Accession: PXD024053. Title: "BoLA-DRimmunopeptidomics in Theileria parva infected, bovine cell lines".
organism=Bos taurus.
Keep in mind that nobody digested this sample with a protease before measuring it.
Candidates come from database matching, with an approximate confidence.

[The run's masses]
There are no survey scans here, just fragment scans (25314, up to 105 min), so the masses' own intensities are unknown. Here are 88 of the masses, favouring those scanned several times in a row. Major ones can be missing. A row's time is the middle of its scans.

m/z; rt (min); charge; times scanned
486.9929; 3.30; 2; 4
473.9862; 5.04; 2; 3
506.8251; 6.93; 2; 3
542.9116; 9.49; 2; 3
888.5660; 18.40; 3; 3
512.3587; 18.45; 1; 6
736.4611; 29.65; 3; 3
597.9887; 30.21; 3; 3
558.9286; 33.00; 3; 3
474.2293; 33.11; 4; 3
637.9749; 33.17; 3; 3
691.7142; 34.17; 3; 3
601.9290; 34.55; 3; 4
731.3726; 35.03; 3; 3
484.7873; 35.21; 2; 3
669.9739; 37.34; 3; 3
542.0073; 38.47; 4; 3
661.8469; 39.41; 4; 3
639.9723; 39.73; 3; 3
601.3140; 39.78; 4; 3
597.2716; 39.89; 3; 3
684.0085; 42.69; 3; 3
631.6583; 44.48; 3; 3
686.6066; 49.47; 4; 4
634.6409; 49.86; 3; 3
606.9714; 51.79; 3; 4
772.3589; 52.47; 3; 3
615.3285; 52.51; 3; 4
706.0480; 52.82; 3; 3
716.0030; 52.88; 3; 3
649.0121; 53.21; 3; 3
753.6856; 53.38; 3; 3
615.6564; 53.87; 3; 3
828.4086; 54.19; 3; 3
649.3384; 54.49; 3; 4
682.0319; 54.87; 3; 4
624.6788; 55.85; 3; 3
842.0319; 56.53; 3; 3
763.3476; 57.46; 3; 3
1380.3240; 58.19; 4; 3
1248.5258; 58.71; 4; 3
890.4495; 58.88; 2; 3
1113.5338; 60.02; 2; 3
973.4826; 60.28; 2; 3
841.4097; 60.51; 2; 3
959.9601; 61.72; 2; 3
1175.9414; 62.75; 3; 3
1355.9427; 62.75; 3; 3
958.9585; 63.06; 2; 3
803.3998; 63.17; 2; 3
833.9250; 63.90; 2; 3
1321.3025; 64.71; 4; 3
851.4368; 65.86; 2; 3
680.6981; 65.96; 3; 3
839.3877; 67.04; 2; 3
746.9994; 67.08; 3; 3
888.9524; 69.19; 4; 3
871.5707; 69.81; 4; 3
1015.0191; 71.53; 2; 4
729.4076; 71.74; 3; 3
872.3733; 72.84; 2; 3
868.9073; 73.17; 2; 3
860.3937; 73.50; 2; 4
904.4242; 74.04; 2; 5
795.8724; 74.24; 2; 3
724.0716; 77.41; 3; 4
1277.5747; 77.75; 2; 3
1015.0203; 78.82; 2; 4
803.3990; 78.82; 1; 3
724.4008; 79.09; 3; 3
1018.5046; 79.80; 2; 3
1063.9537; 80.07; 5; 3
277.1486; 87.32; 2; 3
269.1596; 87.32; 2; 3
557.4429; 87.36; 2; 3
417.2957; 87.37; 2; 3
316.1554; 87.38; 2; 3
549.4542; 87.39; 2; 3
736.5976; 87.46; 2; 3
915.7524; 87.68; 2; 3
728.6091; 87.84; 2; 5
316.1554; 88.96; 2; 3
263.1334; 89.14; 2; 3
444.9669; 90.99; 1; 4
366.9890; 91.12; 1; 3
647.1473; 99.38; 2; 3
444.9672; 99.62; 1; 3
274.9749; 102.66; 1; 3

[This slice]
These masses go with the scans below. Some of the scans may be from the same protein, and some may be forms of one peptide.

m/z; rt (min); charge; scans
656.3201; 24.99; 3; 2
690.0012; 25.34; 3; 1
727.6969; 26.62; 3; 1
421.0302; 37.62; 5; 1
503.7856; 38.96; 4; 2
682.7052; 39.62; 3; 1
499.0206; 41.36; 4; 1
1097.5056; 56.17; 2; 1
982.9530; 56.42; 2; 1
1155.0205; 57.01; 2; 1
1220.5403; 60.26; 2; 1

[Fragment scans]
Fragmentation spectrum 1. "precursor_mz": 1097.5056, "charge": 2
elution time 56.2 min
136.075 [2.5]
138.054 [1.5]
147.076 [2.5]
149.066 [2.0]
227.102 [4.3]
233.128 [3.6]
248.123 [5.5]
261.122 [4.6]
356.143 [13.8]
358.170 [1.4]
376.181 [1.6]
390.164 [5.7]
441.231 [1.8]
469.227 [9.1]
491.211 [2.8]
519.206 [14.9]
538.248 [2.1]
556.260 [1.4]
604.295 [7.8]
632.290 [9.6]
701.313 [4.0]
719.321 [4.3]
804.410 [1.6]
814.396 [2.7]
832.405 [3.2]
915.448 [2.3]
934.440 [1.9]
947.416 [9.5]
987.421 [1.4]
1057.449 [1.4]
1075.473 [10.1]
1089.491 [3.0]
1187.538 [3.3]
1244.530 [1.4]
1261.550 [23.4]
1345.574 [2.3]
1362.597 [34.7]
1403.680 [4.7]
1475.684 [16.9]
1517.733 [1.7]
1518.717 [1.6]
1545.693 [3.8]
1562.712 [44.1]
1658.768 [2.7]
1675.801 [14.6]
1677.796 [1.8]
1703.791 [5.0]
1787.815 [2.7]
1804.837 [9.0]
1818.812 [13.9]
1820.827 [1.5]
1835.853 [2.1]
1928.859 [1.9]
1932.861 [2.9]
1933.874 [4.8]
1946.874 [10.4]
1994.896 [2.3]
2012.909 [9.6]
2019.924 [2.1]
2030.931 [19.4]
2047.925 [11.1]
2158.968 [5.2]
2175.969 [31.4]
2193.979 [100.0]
Identified fragments: 147.076 is y1 | 248.123 is y2 | 376.181 is y3 | 491.211 is y4 | 947.416 is y8 | 1075.473 is y9 | 1261.550 is y10 | 1362.597 is y11 | 1475.684 is y12 | 1562.712 is y13 | 1675.801 is y14 | 1804.837 is y15 | 1933.874 is y16 | 2030.931 is y17 | 261.122 is b2 | 390.164 is b3 | 519.206 is b4 | 632.290 is b5 | 719.321 is b6 | 832.405 is b7 | 1403.680 is b11 | 1517.733 is b12 | 1703.791 is b14 | 1818.812 is b15 | 1946.874 is b16 | 2047.925 is b17 | 358.170 is y3-H2O | 1244.530 is y10-NH3 | 1345.574 is y11-NH3 | 1545.693 is y13-NH3 | 1658.768 is y14-NH3 | 1787.815 is y15-NH3 | 2012.909 is y17-H2O | 701.313 is b6-H2O | 814.396 is b7-H2O | 915.448 is b8-H2O | 1928.859 is b16-H2O | 233.128 is a2 | 604.295 is a5 | 804.410 is a7 | 2019.924 is a17 | 227.102 is int. PE | 356.143 is int. PEE | 469.227 is int. PEEI | 556.260 is int. PEEIS | 136.075 is immonium Y
Matches:
  YPEEISLTWQRNGEDQTQ - 0.99
Source protein: a variant or close relative of MHC class I antigen (A0A7S6SPV5)

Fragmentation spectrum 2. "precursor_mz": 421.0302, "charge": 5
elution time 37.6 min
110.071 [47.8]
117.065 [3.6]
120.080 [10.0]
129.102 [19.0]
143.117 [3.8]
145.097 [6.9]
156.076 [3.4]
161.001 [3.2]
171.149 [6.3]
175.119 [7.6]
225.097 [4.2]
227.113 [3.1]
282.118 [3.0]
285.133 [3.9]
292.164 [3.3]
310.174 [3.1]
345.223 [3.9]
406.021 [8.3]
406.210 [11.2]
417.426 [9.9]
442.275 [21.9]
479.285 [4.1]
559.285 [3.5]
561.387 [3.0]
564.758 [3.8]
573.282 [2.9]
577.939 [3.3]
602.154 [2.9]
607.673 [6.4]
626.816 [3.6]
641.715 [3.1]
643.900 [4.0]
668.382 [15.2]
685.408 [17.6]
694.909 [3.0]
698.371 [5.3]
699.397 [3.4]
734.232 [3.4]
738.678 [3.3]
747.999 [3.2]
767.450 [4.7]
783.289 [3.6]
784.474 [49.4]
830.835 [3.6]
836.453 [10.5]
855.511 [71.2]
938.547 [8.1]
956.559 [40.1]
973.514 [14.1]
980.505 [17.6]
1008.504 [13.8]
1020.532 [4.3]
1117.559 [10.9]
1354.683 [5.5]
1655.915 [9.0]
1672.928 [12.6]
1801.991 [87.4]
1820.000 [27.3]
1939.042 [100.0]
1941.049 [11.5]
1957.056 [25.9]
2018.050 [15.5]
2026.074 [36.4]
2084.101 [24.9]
Identified fragments: 175.119 is y1 | 345.223 is y3 | 442.275 is y4 | 685.408 is y6 | 784.474 is y7 | 855.511 is y8 | 956.559 is y9 | 1672.928 is y14 | 1820.000 is y15 | 1957.056 is y16 | 282.118 is b3 | 698.371 is b6 | 1008.504 is b8 | 573.282 is b9++ | 668.382 is y6-NH3 | 767.450 is y7-NH3 | 938.547 is y9-H2O | 1655.915 is y14-NH3 | 1801.991 is y15-H2O | 1939.042 is y16-H2O | 2026.074 is y17-H2O | 117.065 is a2 | 980.505 is a8 | 417.426 is parent-H2O^5 | 225.097 is int. SH | 285.133 is int. HF | 110.071 is immonium H | 120.080 is immonium F
Matches:
  GSHFLRYFHTAVSRPGLR - 0.99
Source protein: a variant or close relative of MHC class I antigen (A0A7S6SPV5)

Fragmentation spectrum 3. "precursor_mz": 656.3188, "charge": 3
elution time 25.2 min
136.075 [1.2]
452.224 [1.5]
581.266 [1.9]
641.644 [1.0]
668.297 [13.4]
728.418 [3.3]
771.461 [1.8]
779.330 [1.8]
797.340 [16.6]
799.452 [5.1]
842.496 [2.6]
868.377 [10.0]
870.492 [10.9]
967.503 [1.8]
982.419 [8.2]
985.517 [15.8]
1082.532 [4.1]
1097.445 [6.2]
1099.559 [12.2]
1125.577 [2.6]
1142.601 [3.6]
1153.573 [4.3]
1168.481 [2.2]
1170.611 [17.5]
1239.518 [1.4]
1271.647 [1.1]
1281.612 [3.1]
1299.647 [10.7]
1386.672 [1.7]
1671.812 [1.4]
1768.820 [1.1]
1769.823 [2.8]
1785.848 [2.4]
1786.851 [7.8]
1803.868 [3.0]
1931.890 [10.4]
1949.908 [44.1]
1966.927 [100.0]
Identified fragments: 452.224 is y3 | 581.266 is y4 | 668.297 is y5 | 797.340 is y6 | 868.377 is y7 | 982.419 is y8 | 1097.445 is y9 | 1168.481 is y10 | 1239.518 is y11 | 728.418 is b5 | 799.452 is b6 | 870.492 is b7 | 985.517 is b8 | 1099.559 is b9 | 1299.647 is b11 | 1386.672 is b12 | 1671.812 is b14 | 1785.848 is b15 | 779.330 is y6-H2O | 967.503 is b8-H2O | 1082.532 is b9-NH3 | 1153.573 is b10-NH3 | 1768.820 is b15-NH3 | 771.461 is a6 | 842.496 is a7 | 1271.647 is a11 | 1966.927 is parent | 136.075 is immonium Y
Matches:
  KRKWEAADNAESERNY - 0.99
Source protein: a variant or close relative of MHC class I antigen (A0A7S6SPV5)

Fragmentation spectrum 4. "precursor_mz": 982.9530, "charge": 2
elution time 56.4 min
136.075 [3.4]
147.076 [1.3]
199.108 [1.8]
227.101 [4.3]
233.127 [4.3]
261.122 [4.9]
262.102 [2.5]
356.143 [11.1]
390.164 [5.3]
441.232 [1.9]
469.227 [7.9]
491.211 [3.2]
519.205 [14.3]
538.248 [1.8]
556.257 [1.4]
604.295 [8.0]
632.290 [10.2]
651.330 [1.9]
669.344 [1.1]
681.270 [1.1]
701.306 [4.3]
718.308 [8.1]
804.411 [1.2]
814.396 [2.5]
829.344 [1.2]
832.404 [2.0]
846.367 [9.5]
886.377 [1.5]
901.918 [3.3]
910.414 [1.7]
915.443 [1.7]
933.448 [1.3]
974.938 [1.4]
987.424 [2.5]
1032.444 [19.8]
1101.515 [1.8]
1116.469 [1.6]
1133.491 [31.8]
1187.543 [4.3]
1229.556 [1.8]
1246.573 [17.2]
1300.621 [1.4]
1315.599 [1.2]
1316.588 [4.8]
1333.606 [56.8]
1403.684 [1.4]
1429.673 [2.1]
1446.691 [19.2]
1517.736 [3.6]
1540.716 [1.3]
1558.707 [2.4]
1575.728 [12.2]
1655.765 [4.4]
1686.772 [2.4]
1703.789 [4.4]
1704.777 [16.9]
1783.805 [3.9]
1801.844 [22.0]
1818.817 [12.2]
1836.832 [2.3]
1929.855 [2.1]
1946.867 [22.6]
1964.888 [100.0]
Relative to scan 1, this peptide measures about 229.11 Da lighter. The peaks in common include that scan's b4, b5, b7, b11, b12, b14, b15 and y1. Shifted by that mass: that scan's y4 to 262.102 (y2 here), y8 to 718.308 (y6 here), y9 to 846.367 (y7 here), y10 to 1032.444 (y8 here), y11 to 1133.491 (y9 here).
Identified fragments: 147.076 is y1 | 262.102 is y2 | 718.308 is y6 | 846.367 is y7 | 1032.444 is y8 | 1133.491 is y9 | 1246.573 is y10 | 1333.606 is y11 | 1446.691 is y12 | 1575.728 is y13 | 1704.777 is y14 | 261.122 is b2 | 390.164 is b3 | 519.205 is b4 | 632.290 is b5 | 832.404 is b7 | 933.448 is b8 | 1403.684 is b11 | 1517.736 is b12 | 1703.789 is b14 | 1818.817 is b15 | 829.344 is y7-NH3 | 1116.469 is y9-NH3 | 1229.556 is y10-NH3 | 1315.599 is y11-H2O | 1316.588 is y11-NH3 | 1429.673 is y12-NH3 | 1558.707 is y13-NH3 | 1783.805 is y15-H2O | 701.306 is b6-H2O | 814.396 is b7-H2O | 915.443 is b8-H2O | 1101.515 is b9-H2O | 1686.772 is b14-NH3 | 233.127 is a2 | 491.211 is a4 | 604.295 is a5 | 804.411 is a7 | 1964.888 is parent | 199.108 is int. PE-CO | 227.101 is int. PE | 356.143 is int. PEE | 469.227 is int. PEEI | 556.257 is int. PEEIS | 669.344 is int. PEEISL | 136.075 is immonium Y
Matches:
  YPEEISLTWQRNGEDQ - 0.99
Source protein: a variant or close relative of MHC class I antigen (A0A7S6SPV5)

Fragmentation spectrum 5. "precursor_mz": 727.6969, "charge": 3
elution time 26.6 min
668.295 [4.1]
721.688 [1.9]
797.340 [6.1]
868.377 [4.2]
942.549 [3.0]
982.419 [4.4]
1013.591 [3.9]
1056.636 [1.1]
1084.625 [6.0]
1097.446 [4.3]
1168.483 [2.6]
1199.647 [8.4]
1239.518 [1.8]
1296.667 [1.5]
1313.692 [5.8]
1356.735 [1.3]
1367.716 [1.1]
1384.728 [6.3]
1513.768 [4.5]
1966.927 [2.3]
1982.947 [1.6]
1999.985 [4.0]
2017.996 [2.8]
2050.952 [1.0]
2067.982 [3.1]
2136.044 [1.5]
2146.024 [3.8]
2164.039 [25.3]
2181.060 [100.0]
Compared with scan 3, the neutral mass is about 214.13 Da heavier. Shared peaks include that scan's y5, y6, y7, y8, y9, y10 and y11. Moved by the same mass: scan 3's b5 to 942.549 (b7 here), b6 to 1013.591 (b8 here), b7 to 1084.625 (b9 here), b8 to 1199.647 (b10 here), b9 to 1313.692 (b11 here).
Identified fragments: 668.295 is y5 | 797.340 is y6 | 868.377 is y7 | 982.419 is y8 | 1097.446 is y9 | 1168.483 is y10 | 1239.518 is y11 | 1966.927 is y16 | 2067.982 is y17 | 942.549 is b7 | 1013.591 is b8 | 1084.625 is b9 | 1199.647 is b10 | 1313.692 is b11 | 1384.728 is b12 | 1513.768 is b13 | 1999.985 is b17 | 2050.952 is y17-NH3 | 1296.667 is b11-NH3 | 1982.947 is b17-NH3 | 1356.735 is a12 | 721.688 is parent-H2O+++ | 2181.060 is parent
Matches:
  ITKRKWEAADNAESERNY - 0.99
Source protein: a variant or close relative of MHC class I antigen (A0A7S6SPV5)

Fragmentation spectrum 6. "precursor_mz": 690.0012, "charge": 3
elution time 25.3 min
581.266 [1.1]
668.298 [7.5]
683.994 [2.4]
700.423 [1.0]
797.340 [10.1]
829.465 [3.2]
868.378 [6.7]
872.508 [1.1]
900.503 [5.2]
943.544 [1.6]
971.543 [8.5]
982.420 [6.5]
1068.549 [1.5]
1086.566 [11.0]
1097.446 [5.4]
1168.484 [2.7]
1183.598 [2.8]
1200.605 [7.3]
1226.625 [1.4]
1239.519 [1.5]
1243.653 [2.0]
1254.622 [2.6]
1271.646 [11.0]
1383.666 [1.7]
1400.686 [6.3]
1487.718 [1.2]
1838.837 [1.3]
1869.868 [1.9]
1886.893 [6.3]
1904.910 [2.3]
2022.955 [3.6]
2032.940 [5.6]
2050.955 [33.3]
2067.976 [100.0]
Compared with scan 3, the neutral mass is about 101.05 Da heavier. Shared peaks include that scan's y4, y5, y6, y7, y8, y9, y10 and y11. Moved by the same mass: that scan's b5 to 829.465 (b6 here), b6 to 900.503 (b7 here), b7 to 971.543 (b8 here), b8 to 1086.566 (b9 here), b9 to 1200.605 (b10 here).
Identified fragments: 581.266 is y4 | 668.298 is y5 | 797.340 is y6 | 868.378 is y7 | 982.420 is y8 | 1097.446 is y9 | 1168.484 is y10 | 1239.519 is y11 | 1838.837 is y15 | 700.423 is b5 | 829.465 is b6 | 900.503 is b7 | 971.543 is b8 | 1086.566 is b9 | 1200.605 is b10 | 1271.646 is b11 | 1400.686 is b12 | 1487.718 is b13 | 1886.893 is b16 | 1068.549 is b9-H2O | 1254.622 is b11-NH3 | 1383.666 is b12-NH3 | 1869.868 is b16-NH3 | 872.508 is a7 | 943.544 is a8 | 1243.653 is a11 | 683.994 is parent-H2O+++ | 2067.976 is parent
Matches:
  TKRKWEAADNAESERNY - 0.99
Source protein: a variant or close relative of MHC class I antigen (A0A7S6SPV5)

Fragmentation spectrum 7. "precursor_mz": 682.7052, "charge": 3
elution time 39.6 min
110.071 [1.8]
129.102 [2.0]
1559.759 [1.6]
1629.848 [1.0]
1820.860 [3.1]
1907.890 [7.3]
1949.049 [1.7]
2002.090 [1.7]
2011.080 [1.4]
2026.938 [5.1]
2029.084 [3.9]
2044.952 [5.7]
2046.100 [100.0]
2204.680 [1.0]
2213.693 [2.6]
Identified fragments: 1629.848 is y14 | 2046.100 is parent | 110.071 is immonium H
Matches:
  FLRYFHTAVSRPGLREP - 0.60
  another sequence or form - 0.40
Source protein: a variant or close relative of MHC class I antigen (A0A7S6SPV5), if the peptide is right

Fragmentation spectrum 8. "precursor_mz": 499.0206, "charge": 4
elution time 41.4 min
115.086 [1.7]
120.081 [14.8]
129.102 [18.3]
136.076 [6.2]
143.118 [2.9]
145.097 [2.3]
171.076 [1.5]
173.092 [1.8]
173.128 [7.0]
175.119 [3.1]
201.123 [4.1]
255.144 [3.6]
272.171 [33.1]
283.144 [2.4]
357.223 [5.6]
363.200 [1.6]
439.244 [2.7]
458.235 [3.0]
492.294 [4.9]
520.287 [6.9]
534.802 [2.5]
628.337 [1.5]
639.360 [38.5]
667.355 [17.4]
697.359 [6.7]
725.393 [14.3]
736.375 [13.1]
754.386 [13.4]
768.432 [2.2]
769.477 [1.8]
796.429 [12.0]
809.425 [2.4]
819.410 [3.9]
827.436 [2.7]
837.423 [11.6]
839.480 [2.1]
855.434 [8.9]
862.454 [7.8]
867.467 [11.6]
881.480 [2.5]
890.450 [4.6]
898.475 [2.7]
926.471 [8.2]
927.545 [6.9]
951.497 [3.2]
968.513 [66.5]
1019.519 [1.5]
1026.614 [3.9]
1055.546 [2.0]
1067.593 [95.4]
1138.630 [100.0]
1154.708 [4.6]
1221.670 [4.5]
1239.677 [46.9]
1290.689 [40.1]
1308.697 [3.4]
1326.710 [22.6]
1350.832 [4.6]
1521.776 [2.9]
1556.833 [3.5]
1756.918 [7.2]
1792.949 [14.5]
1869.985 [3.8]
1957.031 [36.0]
Identified fragments: 175.119 is y1 | 272.171 is y2 | 458.235 is y4 | 628.337 is y6 | 725.393 is y7 | 363.200 is y7++ | 1067.593 is y10 | 1138.630 is y11 | 1239.677 is y12 | 1326.710 is y13 | 1792.949 is y16 | 201.123 is b2 | 357.223 is b3 | 520.287 is b4 | 667.355 is b5 | 754.386 is b6 | 855.434 is b7 | 926.471 is b8 | 255.144 is y2-NH3 | 951.497 is y9-NH3 | 1221.670 is y12-H2O | 1308.697 is y13-H2O | 736.375 is b6-H2O | 837.423 is b7-H2O | 173.128 is a2 | 492.294 is a4 | 639.360 is a5 | 827.436 is a7 | 898.475 is a8 | 145.097 is int. TA-CO | 173.092 is int. TA | 120.081 is immonium F | 136.076 is immonium Y
Matches:
  SLRYFSTAVSRPGLGEPR - 0.99
Source protein: a variant or close relative of MHC class I antigen (A0A7S6SPV5)

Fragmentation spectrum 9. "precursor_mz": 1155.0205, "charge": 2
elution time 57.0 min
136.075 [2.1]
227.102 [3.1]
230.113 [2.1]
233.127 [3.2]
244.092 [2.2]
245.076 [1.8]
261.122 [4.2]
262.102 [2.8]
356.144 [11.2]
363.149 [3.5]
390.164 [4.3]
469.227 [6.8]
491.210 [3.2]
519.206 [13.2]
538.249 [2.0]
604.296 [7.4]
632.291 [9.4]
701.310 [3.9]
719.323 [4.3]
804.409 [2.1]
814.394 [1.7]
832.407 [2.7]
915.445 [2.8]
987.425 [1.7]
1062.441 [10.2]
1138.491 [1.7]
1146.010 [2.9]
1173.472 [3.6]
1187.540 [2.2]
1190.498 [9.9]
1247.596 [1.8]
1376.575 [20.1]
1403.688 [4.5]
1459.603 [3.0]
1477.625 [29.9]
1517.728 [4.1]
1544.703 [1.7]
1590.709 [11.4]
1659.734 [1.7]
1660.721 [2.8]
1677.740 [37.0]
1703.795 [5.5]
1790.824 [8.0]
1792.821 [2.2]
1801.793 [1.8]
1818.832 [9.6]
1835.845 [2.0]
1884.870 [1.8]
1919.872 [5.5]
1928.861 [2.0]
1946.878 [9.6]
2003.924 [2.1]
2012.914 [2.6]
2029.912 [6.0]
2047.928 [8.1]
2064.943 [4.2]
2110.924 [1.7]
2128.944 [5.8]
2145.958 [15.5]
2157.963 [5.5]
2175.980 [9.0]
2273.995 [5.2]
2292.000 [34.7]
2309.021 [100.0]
Relative to scan 1, the neutral mass is about 115.03 Da heavier. Shared peaks include that scan's b6, b7, b11, b12, b14, b15, b16 and b17. Moved by the same mass: that scan's y1 to 262.102 (y2 here), y2 to 363.149 (y3 here), y3 to 491.210 (y4 here), y8 to 1062.441 (y9 here), y9 to 1190.498 (y10 here).
Identified fragments: 262.102 is y2 | 363.149 is y3 | 491.210 is y4 | 1062.441 is y9 | 1190.498 is y10 | 1376.575 is y11 | 1477.625 is y12 | 1590.709 is y13 | 1677.740 is y14 | 1790.824 is y15 | 1919.872 is y16 | 2145.958 is y18 | 261.122 is b2 | 390.164 is b3 | 519.206 is b4 | 632.291 is b5 | 719.323 is b6 | 832.407 is b7 | 1247.596 is b10 | 1403.688 is b11 | 1517.728 is b12 | 1703.795 is b14 | 1818.832 is b15 | 1946.878 is b16 | 2047.928 is b17 | 2175.980 is b18 | 244.092 is y2-H2O | 245.076 is y2-NH3 | 1173.472 is y10-NH3 | 1459.603 is y12-H2O | 1659.734 is y14-H2O | 1660.721 is y14-NH3 | 2128.944 is y18-NH3 | 701.310 is b6-H2O | 814.394 is b7-H2O | 915.445 is b8-H2O | 1801.793 is b15-NH3 | 1928.861 is b16-H2O | 2029.912 is b17-H2O | 2157.963 is b18-H2O | 233.127 is a2 | 604.296 is a5 | 804.409 is a7 | 1146.010 is parent-H2O++ | 2309.021 is parent | 227.102 is int. PE | 230.113 is int. QT | 356.144 is int. PEE | 469.227 is int. PEEI | 136.075 is immonium Y
Matches:
  YPEEISLTWQRNGEDQTQD - 0.99
Source protein: a variant or close relative of MHC class I antigen (A0A7S6SPV5)

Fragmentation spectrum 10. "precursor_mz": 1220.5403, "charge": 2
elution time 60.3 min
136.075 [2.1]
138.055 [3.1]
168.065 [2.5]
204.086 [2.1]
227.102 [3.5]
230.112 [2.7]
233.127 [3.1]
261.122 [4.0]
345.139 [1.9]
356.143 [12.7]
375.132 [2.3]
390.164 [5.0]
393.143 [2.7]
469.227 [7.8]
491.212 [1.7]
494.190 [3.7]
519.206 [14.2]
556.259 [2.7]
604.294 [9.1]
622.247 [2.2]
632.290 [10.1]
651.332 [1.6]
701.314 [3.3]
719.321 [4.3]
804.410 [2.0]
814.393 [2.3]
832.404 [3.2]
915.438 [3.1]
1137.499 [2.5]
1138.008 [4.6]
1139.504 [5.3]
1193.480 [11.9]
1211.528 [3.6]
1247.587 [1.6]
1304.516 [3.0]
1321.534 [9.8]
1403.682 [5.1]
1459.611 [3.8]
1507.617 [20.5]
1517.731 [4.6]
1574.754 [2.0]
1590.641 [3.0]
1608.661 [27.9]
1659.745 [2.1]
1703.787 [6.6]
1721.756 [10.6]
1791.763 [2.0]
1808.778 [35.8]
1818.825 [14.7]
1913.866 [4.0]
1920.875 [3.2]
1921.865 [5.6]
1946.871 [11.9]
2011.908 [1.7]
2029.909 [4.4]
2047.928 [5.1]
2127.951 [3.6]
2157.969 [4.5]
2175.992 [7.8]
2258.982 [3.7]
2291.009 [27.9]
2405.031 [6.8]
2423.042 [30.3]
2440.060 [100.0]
Compared with scan 9, this peptide measures about 131.04 Da heavier. Shared peaks include scan 9's b10, b11, b12, b14, b15, b16, b17 and b18. Moved by the same mass: that scan's y2 to 393.143 (y3 here), y3 to 494.190 (y4 here), y4 to 622.247 (y5 here), y9 to 1193.480 (y10 here), y10 to 1321.534 (y11 here).
Identified fragments: 393.143 is y3 | 494.190 is y4 | 622.247 is y5 | 1193.480 is y10 | 1321.534 is y11 | 1507.617 is y12 | 1608.661 is y13 | 1721.756 is y14 | 1808.778 is y15 | 1921.865 is y16 | 261.122 is b2 | 390.164 is b3 | 519.206 is b4 | 632.290 is b5 | 719.321 is b6 | 832.404 is b7 | 1247.587 is b10 | 1403.682 is b11 | 1517.731 is b12 | 1574.754 is b13 | 1703.787 is b14 | 1818.825 is b15 | 1946.871 is b16 | 2047.928 is b17 | 2175.992 is b18 | 2291.009 is b19 | 375.132 is y3-H2O | 1304.516 is y11-NH3 | 1590.641 is y13-H2O | 1791.763 is y15-NH3 | 2258.982 is y19-H2O | 701.314 is b6-H2O | 814.393 is b7-H2O | 915.438 is b8-H2O | 2029.909 is b17-H2O | 2157.969 is b18-H2O | 1137.499 is b19-NH3++ | 233.127 is a2 | 491.212 is a4 | 604.294 is a5 | 804.410 is a7 | 1211.528 is parent-H2O++ | 2440.060 is parent | 227.102 is int. PE | 230.112 is int. QT | 345.139 is int. DQT | 356.143 is int. PEE | 469.227 is int. PEEI | 556.259 is int. PEEIS | 136.075 is immonium Y | 1138.008 is b19-NH3++ M+1
Matches:
  YPEEISLTWQRNGEDQTQDM - 0.99
Source protein: a variant or close relative of MHC class I antigen (A0A7S6SPV5)

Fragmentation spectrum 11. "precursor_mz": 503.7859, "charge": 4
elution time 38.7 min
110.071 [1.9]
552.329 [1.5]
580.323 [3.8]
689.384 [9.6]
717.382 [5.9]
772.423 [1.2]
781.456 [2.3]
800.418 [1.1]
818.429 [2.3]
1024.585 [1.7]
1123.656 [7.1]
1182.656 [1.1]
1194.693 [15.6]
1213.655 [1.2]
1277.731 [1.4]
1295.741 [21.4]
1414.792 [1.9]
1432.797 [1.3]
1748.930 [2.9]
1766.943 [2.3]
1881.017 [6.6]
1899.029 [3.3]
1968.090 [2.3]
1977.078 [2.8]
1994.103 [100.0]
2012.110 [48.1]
Identified fragments: 781.456 is y7 | 1024.585 is y9 | 1123.656 is y10 | 1194.693 is y11 | 1295.741 is y12 | 1432.797 is y13 | 1899.029 is y16 | 580.323 is b4 | 717.382 is b5 | 818.429 is b6 | 1881.017 is b16 | 1277.731 is y12-H2O | 1414.792 is y13-H2O | 800.418 is b6-H2O | 1213.655 is b10-H2O | 1766.943 is b15-NH3 | 552.329 is a4 | 689.384 is a5 | 2012.110 is parent | 110.071 is immonium H
Matches:
  LRYFHTAVSRPGLREPL - 0.99
Source protein: a variant or close relative of MHC class I antigen (A0A7S6SPV5)

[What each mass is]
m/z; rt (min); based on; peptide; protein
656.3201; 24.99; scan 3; KRKWEAADNAESERNY; a variant or close relative of MHC class I antigen (A0A7S6SPV5)
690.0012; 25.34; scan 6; TKRKWEAADNAESERNY; a variant or close relative of MHC class I antigen (A0A7S6SPV5)
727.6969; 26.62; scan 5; ITKRKWEAADNAESERNY; a variant or close relative of MHC class I antigen (A0A7S6SPV5)
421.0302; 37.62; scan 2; GSHFLRYFHTAVSRPGLR; a variant or close relative of MHC class I antigen (A0A7S6SPV5)
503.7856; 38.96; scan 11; LRYFHTAVSRPGLREPL; a variant or close relative of MHC class I antigen (A0A7S6SPV5)
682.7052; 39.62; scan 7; FLRYFHTAVSRPGLREP (uncertain); a variant or close relative of MHC class I antigen (A0A7S6SPV5), if the peptide is right
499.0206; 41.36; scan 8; SLRYFSTAVSRPGLGEPR; a variant or close relative of MHC class I antigen (A0A7S6SPV5)
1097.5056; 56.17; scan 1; YPEEISLTWQRNGEDQTQ; a variant or close relative of MHC class I antigen (A0A7S6SPV5)
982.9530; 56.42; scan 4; YPEEISLTWQRNGEDQ; a variant or close relative of MHC class I antigen (A0A7S6SPV5)
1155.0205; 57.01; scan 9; YPEEISLTWQRNGEDQTQD; a variant or close relative of MHC class I antigen (A0A7S6SPV5)
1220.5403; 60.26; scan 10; YPEEISLTWQRNGEDQTQDM; a variant or close relative of MHC class I antigen (A0A7S6SPV5)

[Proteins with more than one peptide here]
- Scans 1, 2, 3, 4, 5, 6, 8, 9, 10 and 11: 10 peptides of MHC class I antigen (A0A7S6SPV5) or of its close relatives. Scan 7 may belong here too.